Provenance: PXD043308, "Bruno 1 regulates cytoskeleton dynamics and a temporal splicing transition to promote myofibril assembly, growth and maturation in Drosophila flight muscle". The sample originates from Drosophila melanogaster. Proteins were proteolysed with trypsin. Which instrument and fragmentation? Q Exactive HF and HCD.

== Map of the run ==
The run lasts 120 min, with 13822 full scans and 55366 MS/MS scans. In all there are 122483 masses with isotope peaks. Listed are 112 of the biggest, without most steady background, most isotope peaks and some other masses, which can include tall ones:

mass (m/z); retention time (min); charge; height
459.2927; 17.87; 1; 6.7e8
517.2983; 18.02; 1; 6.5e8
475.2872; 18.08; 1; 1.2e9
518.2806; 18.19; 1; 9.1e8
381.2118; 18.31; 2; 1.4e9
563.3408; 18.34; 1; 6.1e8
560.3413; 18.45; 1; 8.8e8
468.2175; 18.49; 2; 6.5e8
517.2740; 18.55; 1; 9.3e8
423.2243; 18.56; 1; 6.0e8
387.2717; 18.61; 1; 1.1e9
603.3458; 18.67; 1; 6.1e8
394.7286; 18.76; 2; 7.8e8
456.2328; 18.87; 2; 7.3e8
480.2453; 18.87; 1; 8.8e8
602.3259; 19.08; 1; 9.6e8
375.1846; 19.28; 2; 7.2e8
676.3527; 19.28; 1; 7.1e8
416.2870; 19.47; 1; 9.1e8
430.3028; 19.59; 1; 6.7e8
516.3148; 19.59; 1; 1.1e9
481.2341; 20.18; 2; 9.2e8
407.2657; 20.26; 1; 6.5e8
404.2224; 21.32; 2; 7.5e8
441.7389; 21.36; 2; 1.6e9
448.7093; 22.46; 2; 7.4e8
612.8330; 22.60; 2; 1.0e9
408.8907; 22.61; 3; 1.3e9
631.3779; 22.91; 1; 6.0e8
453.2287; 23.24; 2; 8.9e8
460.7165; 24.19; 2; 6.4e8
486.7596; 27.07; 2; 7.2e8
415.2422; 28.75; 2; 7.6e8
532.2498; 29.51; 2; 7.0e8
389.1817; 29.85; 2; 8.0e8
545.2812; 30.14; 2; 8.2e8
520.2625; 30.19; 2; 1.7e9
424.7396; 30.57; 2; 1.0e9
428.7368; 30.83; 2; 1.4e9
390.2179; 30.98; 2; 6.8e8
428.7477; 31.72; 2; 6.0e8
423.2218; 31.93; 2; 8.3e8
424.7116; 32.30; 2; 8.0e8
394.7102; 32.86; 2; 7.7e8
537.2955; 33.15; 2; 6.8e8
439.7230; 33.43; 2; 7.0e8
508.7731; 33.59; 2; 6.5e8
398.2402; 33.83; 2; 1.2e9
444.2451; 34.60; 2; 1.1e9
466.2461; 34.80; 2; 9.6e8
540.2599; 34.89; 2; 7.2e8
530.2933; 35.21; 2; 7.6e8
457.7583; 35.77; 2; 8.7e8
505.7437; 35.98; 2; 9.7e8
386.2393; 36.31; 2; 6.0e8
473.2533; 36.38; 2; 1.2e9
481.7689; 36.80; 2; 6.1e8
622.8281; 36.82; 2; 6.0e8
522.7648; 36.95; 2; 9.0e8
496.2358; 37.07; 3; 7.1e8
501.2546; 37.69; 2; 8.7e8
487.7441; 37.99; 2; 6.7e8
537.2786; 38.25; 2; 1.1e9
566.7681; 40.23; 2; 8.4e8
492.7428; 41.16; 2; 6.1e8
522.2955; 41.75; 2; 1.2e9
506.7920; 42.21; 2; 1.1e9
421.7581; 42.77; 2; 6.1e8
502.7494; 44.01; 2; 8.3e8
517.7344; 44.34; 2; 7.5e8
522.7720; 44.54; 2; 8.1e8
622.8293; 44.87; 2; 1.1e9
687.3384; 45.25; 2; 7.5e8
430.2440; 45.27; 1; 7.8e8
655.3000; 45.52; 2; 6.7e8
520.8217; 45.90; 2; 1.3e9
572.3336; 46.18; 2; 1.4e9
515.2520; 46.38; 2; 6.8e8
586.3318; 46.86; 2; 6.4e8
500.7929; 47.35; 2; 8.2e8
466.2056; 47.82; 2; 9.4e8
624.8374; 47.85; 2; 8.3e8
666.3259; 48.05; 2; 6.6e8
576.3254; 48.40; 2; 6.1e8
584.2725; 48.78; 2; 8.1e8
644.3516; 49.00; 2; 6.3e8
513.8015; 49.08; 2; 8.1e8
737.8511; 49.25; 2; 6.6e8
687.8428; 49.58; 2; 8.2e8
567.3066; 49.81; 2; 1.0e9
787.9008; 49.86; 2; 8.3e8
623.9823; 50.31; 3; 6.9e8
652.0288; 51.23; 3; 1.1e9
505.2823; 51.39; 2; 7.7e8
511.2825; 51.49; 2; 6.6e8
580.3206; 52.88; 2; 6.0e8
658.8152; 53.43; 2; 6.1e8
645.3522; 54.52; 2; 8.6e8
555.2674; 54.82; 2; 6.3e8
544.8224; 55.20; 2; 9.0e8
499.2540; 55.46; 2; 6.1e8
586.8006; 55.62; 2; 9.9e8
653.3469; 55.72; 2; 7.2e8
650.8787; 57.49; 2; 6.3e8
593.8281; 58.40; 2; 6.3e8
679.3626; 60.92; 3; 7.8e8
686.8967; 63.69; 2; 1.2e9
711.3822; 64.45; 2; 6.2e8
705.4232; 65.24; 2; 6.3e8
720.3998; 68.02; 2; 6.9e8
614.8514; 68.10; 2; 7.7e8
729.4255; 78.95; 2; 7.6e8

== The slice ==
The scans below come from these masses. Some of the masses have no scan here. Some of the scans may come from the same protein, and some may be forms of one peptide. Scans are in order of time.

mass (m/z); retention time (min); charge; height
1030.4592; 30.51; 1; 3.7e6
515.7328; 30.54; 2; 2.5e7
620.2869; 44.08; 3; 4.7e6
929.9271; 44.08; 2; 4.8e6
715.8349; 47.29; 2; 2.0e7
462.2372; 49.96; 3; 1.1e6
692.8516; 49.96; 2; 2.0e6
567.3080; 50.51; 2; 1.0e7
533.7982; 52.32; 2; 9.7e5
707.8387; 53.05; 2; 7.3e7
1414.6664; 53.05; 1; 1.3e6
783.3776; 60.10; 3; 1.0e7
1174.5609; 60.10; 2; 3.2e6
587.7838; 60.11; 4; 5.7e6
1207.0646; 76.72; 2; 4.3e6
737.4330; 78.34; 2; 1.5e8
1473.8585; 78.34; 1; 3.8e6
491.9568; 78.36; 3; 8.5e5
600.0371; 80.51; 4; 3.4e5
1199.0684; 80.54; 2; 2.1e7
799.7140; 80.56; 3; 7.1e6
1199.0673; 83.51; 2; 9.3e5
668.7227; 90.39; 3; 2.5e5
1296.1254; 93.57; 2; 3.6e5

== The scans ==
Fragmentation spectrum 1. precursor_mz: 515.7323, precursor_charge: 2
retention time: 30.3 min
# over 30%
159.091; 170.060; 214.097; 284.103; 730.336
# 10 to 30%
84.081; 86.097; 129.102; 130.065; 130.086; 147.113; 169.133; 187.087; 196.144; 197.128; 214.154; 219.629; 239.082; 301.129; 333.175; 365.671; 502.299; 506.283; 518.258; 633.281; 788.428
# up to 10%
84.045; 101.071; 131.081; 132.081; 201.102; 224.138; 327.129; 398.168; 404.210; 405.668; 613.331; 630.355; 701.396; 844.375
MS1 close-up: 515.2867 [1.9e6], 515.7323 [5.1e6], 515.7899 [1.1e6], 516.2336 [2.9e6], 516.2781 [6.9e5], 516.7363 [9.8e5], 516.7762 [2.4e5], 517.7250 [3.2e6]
Peptide matches:
1. WNPDNAGEK | 0.99
Source protein: Succinate dehydrogenase [ubiquinone] iron-sulfur subunit, mitochondrial (SdhB, P21914)
Peaks accounted for: 730.336 y7 | 159.091 Imm-W | 284.103 b2-NH3 | 147.113 y1 | 518.258 y5 | 365.671 y7++ | 129.102 y1-H2O | 130.086 y1-NH3 | 633.281 y6 | 84.081 Imm-K-NH3 | 301.129 b2 | 333.175 y3 | 84.045 Imm-E-H2O | 404.210 y4 | 327.129 int NPD | 844.375 y8 | 398.168 int PDNA

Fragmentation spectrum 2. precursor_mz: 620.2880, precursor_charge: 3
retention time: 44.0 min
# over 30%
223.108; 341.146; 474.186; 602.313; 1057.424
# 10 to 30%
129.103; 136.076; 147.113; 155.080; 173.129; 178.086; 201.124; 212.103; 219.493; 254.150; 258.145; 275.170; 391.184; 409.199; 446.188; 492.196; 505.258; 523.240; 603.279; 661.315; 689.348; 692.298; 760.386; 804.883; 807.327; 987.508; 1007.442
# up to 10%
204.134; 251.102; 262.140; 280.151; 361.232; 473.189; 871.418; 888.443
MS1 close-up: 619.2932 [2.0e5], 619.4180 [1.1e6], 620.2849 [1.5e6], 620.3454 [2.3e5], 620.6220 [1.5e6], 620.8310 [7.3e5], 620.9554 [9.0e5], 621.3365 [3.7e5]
Peptide matches:
1. SYSGREFDDLSPTEQK | 0.90
Source protein: Calcium-transporting ATPase sarcoplasmic/endoplasmic reticulum type (SERCA, P22700)
Peaks accounted for: 223.108 a2 | 602.313 y5 | 1057.424 b9 | 689.348 y6 | 804.883 y14++ | 136.076 Imm-Y | 129.103 y1-H2O | 147.113 y1 | 258.145 y2-NH3 | 505.258 y4 | 275.170 y2 | 251.102 b2

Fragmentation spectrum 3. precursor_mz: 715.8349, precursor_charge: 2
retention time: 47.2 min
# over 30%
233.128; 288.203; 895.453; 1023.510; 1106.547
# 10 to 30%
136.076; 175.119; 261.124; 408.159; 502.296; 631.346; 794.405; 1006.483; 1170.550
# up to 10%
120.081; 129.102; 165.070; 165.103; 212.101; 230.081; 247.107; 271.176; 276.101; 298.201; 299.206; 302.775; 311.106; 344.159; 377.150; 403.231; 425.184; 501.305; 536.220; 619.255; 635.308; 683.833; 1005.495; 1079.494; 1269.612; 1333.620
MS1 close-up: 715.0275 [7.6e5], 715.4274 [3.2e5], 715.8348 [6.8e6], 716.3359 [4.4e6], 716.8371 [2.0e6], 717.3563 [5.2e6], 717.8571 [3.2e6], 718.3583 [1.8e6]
Peptide matches:
1. PYM[Oxidation]QTYEVDLR | 0.99
Source protein: Succinate dehydrogenase [ubiquinone] iron-sulfur subunit, mitochondrial (SdhB, P21914)
Peaks accounted for: 288.203 y2 | 233.128 a2 | 1023.510 y8 | 1106.547 y9-CH4SO | 895.453 y7 | 261.124 b2 | 794.405 y6 | 408.159 b3 | 1006.483 y8-NH3 | 175.119 y1 | 136.076 Imm-Y | 1170.550 y9 | 631.346 y5 | 502.296 y4 | 1269.612 y10-CH4SO | 403.231 y3 | 344.159 b3-CH4SO | 536.220 b4 | 276.101 int M[Oxidation]Q | 683.833 parent-CH4SO++ | 1005.495 y8-H2O | 311.106 int YM[Oxidation] | 1333.620 y10 | 271.176 y2-NH3 | 619.255 b5-H2O | 377.150 int M[Oxidation]QT

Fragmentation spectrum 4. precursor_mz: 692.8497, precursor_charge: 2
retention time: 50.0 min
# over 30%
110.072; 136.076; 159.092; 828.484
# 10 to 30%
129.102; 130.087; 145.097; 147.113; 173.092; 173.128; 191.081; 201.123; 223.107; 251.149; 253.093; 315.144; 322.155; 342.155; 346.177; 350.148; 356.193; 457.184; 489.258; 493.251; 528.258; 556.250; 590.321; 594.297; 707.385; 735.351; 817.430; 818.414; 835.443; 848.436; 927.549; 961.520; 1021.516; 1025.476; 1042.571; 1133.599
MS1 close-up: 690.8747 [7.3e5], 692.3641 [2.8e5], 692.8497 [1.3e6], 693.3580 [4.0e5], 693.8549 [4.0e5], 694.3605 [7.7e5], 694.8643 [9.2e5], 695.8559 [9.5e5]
Peptide matches:
1. LSYWQLTHHLS | 0.99
Source protein: Calcium-transporting ATPase sarcoplasmic/endoplasmic reticulum type (SERCA, P22700)
Peaks accounted for: 136.076 Imm-Y | 110.072 Imm-H | 159.092 Imm-W | 356.193 y3 | 1021.516 y8 | 346.177 b3-H2O | 818.414 y7-NH3 | 707.385 y6 | 594.297 y5 | 201.123 b2 | 493.251 y4 | 173.128 a2 | 817.430 y7-H2O | 322.155 int YW-CO | 315.144 int WQ | 835.443 y7 | 489.258 int LTHH | 350.148 int YW | 251.149 int HL

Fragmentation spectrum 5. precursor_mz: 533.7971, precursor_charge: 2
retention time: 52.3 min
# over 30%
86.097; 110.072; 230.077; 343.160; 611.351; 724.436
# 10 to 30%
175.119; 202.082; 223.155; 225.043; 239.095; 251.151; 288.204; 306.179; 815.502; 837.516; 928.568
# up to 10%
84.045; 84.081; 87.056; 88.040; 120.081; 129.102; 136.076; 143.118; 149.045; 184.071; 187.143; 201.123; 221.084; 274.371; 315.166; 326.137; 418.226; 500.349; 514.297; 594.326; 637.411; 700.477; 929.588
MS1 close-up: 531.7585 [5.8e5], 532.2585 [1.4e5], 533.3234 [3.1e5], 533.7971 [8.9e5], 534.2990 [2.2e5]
Peptide matches:
1. NDILPPELR | 0.99
Source protein: 28S ribosomal protein S14, mitochondrial (A0JQ38)
Peaks accounted for: 611.351 y5 | 86.097 Imm-L/I | 343.160 b3 | 230.077 b2 | 724.436 y6 | 175.119 y1 | 288.204 y2 | 202.082 a2 | 837.516 y7 | 306.179 y5++ | 315.166 a3 | 514.297 y4 | 594.326 y5-NH3 | 84.045 Imm-E-H2O | 326.137 b3-NH3 | 88.040 Imm-D | 87.056 a1

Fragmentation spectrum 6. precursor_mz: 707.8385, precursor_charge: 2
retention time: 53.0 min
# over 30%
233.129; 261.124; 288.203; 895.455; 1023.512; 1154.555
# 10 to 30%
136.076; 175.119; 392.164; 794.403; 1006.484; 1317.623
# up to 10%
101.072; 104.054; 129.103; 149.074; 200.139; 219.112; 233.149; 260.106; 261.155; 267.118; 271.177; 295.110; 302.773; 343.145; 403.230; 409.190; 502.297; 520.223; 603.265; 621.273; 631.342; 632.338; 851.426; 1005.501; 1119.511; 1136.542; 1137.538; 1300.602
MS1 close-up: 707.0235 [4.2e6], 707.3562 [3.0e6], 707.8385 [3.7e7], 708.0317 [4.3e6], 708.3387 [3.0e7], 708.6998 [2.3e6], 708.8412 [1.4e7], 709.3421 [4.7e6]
Compared with scan 3, this peptide measures about 15.99 Da lighter. The peaks in common include that scan's y1, y2, y3, y4, y5, y6, y7 and y8. Moved by the same mass: that scan's b3 to 392.164, b4 to 520.223, y9 to 1154.555, y10 to 1317.623.
Peptide matches:
1. PYMQTYEVDLR | 0.99
Source protein: Succinate dehydrogenase [ubiquinone] iron-sulfur subunit, mitochondrial (SdhB, P21914)
Peaks accounted for: 288.203 y2 | 233.129 a2 | 261.124 b2 | 1154.555 y9 | 895.455 y7 | 1023.512 y8 | 794.403 y6 | 1317.623 y10 | 1006.484 y8-NH3 | 136.076 Imm-Y | 392.164 b3 | 175.119 y1 | 631.342 y5 | 267.118 int YM-CO | 502.297 y4 | 520.223 b4 | 1005.501 y8-H2O | 260.106 int MQ | 403.230 y3 | 104.054 Imm-M | 603.265 b5-H2O | 101.072 Imm-Q | 1137.538 y9-H2O 13C | 271.177 y2-NH3 | 1136.542 y9-H2O | 621.273 b5 | 295.110 int YM

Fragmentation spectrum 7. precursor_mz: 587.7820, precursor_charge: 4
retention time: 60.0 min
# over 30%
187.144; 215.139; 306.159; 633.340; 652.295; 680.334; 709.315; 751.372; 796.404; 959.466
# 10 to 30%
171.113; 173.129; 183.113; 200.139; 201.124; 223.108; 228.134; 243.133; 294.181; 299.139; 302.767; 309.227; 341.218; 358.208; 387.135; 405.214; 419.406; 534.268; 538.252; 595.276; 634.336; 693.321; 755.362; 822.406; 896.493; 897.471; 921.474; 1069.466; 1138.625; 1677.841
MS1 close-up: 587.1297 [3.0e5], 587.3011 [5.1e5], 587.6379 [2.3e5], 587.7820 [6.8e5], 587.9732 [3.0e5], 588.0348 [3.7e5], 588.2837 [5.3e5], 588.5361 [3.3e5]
Peptide matches:
1. LSYWQLTHHLSC[Carbamidomethyl]LGGGDEFK | 0.90
Source protein: Calcium-transporting ATPase sarcoplasmic/endoplasmic reticulum type (SERCA, P22700)
Peaks accounted for: 709.315 y7 | 652.295 y6 | 294.181 y2 | 201.124 b2 | 183.113 b2-H2O | 173.129 a2 | 405.214 y3-H2O | 595.276 y5 | 228.134 int LGG | 822.406 y8 | 1069.466 y10 | 755.362 b12-NH3++ | 538.252 y4

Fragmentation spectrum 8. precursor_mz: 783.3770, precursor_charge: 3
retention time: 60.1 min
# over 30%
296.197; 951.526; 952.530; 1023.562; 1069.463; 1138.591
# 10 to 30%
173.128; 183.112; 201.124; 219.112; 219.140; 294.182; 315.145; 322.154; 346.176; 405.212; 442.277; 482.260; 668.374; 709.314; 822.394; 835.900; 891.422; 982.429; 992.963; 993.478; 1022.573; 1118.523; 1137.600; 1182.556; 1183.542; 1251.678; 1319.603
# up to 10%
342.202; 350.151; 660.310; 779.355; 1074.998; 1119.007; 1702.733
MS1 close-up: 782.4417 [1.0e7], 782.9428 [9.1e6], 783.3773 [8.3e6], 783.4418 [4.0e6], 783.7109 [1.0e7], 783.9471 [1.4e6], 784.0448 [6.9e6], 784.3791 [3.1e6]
The same neutral mass as scan 7, at another charge and at about the same time. The peaks in common include that scan's b2, y2, y7, y8 and y10.
Peptide matches:
1. LSYWQLTHHLSC[Carbamidomethyl]LGGGDEFK | 0.99
Source protein: Calcium-transporting ATPase sarcoplasmic/endoplasmic reticulum type (SERCA, P22700)
Peaks accounted for: 1069.463 y10 | 709.314 y7 | 294.182 y2 | 891.422 y16-NH3++ | 201.124 b2 | 1319.603 y12 | 346.176 b3-H2O | 1182.556 y11 | 173.128 a2 | 822.394 y8 | 992.963 y17++ | 405.212 y3-H2O | 982.429 y9 | 183.112 b2-H2O | 835.900 y15++ | 660.310 y12++ | 779.355 y14++

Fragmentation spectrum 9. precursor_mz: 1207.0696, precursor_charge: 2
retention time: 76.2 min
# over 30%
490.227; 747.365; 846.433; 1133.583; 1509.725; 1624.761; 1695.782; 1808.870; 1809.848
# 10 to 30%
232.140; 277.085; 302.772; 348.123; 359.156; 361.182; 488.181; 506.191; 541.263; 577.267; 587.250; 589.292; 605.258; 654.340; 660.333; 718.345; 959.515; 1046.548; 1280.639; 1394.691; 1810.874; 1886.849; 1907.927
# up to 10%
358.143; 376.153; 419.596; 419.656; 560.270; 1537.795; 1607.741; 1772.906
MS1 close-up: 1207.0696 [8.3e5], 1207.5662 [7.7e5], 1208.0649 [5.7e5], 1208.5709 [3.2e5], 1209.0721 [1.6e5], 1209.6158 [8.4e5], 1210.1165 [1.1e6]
Peptide matches:
1. SAAEM[Oxidation]VLADDNFSSIVSAVEEGR | 0.99
Source protein: Calcium-transporting ATPase sarcoplasmic/endoplasmic reticulum type (SERCA, P22700)
Peaks accounted for: 1695.782 y16 | 1624.761 y15 | 1808.870 y17 | 747.365 y7 | 846.433 y8 | 490.227 y4 | 1133.583 y11 | 1509.725 y14 | 1394.691 y13 | 1280.639 y12 | 232.140 y2 | 589.292 y5 | 605.258 b6 | 361.182 y3 | 541.263 b6-CH4SO | 660.333 y6 | 1046.548 y10 | 587.250 b6-H2O | 348.123 int AEM[Oxidation] | 506.191 b5 | 959.515 y9 | 488.181 b5-H2O | 1907.927 y18 | 359.156 b4 | 277.085 int EM[Oxidation] | 718.345 b7 | 577.267 a6 | 376.153 int EM[Oxidation]V | 358.143 int EM[Oxidation]V-H2O

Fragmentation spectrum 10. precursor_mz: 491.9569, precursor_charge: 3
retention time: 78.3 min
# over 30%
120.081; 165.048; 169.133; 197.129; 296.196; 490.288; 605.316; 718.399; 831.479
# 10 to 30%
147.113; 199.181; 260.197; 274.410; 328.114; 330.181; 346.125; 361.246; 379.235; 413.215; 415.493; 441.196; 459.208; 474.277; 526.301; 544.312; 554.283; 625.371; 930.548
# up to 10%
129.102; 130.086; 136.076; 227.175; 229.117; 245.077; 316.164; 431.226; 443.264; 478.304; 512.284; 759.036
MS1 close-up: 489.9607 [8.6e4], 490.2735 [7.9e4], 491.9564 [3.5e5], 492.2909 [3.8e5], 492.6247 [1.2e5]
Peptide matches:
1. FSIPVVLLDETLK | 0.99
Source protein: Calcium-transporting ATPase sarcoplasmic/endoplasmic reticulum type (SERCA, P22700)
Peaks accounted for: 718.399 y6 | 605.316 y5 | 169.133 int PV-CO | 197.129 int PV | 831.479 y7 | 120.081 Imm-F | 296.196 int PVV | 490.288 y4 | 260.197 y2 | 346.125 int DET | 147.113 y1 | 199.181 int LL-CO | 328.114 int DET-H2O | 330.181 b3-H2O | 361.246 y3 | 544.312 b5 | 625.371 b6-H2O | 459.208 int LDET | 930.548 y8 | 526.301 b5-H2O | 129.102 y1-H2O | 229.117 int LD | 130.086 y1-NH3 | 227.175 int LL | 245.077 int DE

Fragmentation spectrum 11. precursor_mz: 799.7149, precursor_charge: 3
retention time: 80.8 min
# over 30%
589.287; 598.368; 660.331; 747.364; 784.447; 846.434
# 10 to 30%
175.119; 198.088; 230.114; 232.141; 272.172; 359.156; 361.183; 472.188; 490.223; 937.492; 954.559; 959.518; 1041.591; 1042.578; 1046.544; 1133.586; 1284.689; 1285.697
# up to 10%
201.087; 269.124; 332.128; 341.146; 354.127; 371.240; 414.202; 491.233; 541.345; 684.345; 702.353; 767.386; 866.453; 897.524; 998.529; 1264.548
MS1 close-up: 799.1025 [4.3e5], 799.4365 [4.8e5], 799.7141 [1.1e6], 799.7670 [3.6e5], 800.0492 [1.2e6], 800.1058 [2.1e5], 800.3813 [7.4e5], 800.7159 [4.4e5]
Against scan 9, the neutral mass is about 16.00 Da lighter. Shared peaks include scan 9's y3, y4, y6, y7, y8, y9, y10 and y11. Moved by the same mass: that scan's b7 to 702.353.
Peptide matches:
1. SAAEMVLADDNFSSIVSAVEEGR | 0.99
Source protein: Calcium-transporting ATPase sarcoplasmic/endoplasmic reticulum type (SERCA, P22700)
Peaks accounted for: 747.364 y7 | 846.434 y8 | 660.331 y6 | 1133.586 y11 | 490.223 y4 | 1046.544 y10 | 232.141 y2 | 359.156 b4 | 361.183 y3 | 959.518 y9 | 175.119 y1 | 230.114 b3 | 472.188 b5-H2O | 201.087 int AE | 341.146 b4-H2O | 332.128 int AEM | 1264.548 b12 | 702.353 b7 | 684.345 b7-H2O

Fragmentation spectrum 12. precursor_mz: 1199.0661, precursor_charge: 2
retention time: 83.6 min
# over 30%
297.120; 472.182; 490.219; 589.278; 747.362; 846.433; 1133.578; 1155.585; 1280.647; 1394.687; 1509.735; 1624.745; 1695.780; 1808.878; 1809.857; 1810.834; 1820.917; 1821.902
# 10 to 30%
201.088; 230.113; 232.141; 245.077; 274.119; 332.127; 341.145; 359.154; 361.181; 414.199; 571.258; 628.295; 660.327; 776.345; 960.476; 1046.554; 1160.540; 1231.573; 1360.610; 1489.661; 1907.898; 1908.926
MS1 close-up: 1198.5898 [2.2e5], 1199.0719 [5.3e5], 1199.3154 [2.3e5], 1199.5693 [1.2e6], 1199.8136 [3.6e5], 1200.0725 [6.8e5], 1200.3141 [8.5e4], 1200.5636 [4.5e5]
Same neutral mass as scan 11, in a different charge state, but 3 min later. Shared peaks include scan 11's y2, y3, y4, y6, y7, y8, y10 and y11.
Peptide matches:
1. SAAEMVLADDNFSSIVSAVEEGR | 0.99
Source protein: Calcium-transporting ATPase sarcoplasmic/endoplasmic reticulum type (SERCA, P22700)
Peaks accounted for: 1695.780 y16 | 1808.878 y17 | 1624.745 y15 | 747.362 y7 | 490.219 y4 | 1133.578 y11 | 846.433 y8 | 1394.687 y13 | 1509.735 y14 | 472.182 b5-H2O | 1280.647 y12 | 359.154 b4 | 1046.554 y10 | 232.141 y2 | 660.327 y6 | 341.145 b4-H2O | 361.181 y3 | 571.258 b6-H2O | 1907.898 b19 | 201.088 int AE | 230.113 b3 | 332.127 int AEM

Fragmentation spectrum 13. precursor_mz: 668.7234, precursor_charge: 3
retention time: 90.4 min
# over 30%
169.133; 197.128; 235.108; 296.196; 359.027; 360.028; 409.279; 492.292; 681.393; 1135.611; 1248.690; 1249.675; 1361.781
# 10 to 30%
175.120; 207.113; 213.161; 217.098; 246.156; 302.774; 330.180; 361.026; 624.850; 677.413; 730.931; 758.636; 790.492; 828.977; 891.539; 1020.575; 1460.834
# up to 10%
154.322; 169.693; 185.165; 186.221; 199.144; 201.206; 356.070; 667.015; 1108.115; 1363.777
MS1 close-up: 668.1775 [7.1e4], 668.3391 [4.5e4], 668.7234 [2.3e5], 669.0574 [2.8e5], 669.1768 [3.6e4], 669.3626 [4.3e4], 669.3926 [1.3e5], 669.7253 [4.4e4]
Against scan 10, the neutral mass is about 530.30 Da heavier. Moved by the same mass: scan 10's y1 to 677.413 (y5 here), y2 to 790.492 (y6 here), y3 to 891.539 (y7 here), y4 to 1020.575 (y8 here), y5 to 1135.611 (y9 here).
Peptide matches:
1. FSIPVVLLDETLK[Carbamidomethyl]FVAR | 0.90
Source protein: Calcium-transporting ATPase sarcoplasmic/endoplasmic reticulum type (SERCA, P22700)
Peaks accounted for: 197.128 int PV | 169.133 int PV-CO | 1135.611 y9 | 296.196 int PVV | 1248.690 y10 | 409.279 int IPVV | 235.108 b2 | 492.292 y4 | 1361.781 y11 | 681.393 y11++ | 207.113 a2 | 1020.575 y8 | 891.539 y7 | 1460.834 y12 | 330.180 b3-H2O | 790.492 y6 | 730.931 y12++ | 213.161 int VL | 677.413 y5 | 217.098 b2-H2O | 175.120 y1 | 624.850 y10++ | 828.977 y14++ | 246.156 y2 | 185.165 int VL-CO | 199.144 int VV

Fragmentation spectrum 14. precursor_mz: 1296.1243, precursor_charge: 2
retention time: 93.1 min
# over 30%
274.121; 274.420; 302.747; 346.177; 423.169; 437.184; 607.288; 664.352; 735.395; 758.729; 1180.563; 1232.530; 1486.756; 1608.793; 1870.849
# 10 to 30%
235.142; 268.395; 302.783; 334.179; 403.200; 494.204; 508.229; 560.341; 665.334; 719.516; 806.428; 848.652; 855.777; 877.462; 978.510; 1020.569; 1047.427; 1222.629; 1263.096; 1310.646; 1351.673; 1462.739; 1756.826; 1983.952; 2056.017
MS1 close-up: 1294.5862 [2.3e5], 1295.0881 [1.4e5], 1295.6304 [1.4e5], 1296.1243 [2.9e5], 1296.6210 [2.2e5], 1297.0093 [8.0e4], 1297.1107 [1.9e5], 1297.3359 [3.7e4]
Peptide matches: unassigned

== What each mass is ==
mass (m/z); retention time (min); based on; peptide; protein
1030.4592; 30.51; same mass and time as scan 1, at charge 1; WNPDNAGEK; SdhB
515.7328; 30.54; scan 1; WNPDNAGEK; SdhB
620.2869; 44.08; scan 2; SYSGREFDDLSPTEQK; SERCA
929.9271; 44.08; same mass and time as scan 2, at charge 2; SYSGREFDDLSPTEQK; SERCA
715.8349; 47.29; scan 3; PYM[Oxidation]QTYEVDLR; SdhB
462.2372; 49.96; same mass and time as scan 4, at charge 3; LSYWQLTHHLS; SERCA
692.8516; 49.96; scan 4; LSYWQLTHHLS; SERCA
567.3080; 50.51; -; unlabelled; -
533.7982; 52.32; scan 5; NDILPPELR; 28S ribosomal protein S14, mitochondrial (A0JQ38)
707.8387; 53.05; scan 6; PYMQTYEVDLR; SdhB
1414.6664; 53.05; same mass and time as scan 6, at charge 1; PYMQTYEVDLR; SdhB
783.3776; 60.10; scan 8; LSYWQLTHHLSC[Carbamidomethyl]LGGGDEFK; SERCA
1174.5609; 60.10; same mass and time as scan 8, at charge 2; LSYWQLTHHLSC[Carbamidomethyl]LGGGDEFK; SERCA
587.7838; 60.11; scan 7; LSYWQLTHHLSC[Carbamidomethyl]LGGGDEFK; SERCA
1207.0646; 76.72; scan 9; SAAEM[Oxidation]VLADDNFSSIVSAVEEGR; SERCA
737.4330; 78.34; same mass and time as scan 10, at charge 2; FSIPVVLLDETLK; SERCA
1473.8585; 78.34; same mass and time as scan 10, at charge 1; FSIPVVLLDETLK; SERCA
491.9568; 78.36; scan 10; FSIPVVLLDETLK; SERCA
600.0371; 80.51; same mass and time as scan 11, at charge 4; SAAEMVLADDNFSSIVSAVEEGR; SERCA
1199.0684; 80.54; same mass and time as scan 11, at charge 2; SAAEMVLADDNFSSIVSAVEEGR; SERCA
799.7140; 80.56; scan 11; SAAEMVLADDNFSSIVSAVEEGR; SERCA
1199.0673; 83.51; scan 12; SAAEMVLADDNFSSIVSAVEEGR; SERCA
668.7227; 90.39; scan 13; FSIPVVLLDETLK[Carbamidomethyl]FVAR; SERCA
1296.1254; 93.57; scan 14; unlabelled; -

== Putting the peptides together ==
- Scans 1, 3 and 6: 2 peptides of Succinate dehydrogenase [ubiquinone] iron-sulfur subunit, mitochondrial (SdhB, P21914). These scans cover residues 54-73 of its 297 residues.
- Scans 2, 4, 7, 8, 9, 10, 11, 12 and 13: 6 peptides of Calcium-transporting ATPase sarcoplasmic/endoplasmic reticulum type (SERCA, P22700). These scans cover residues 652-667, 729-751, 865-884 and 973-989 of its 1020 residues.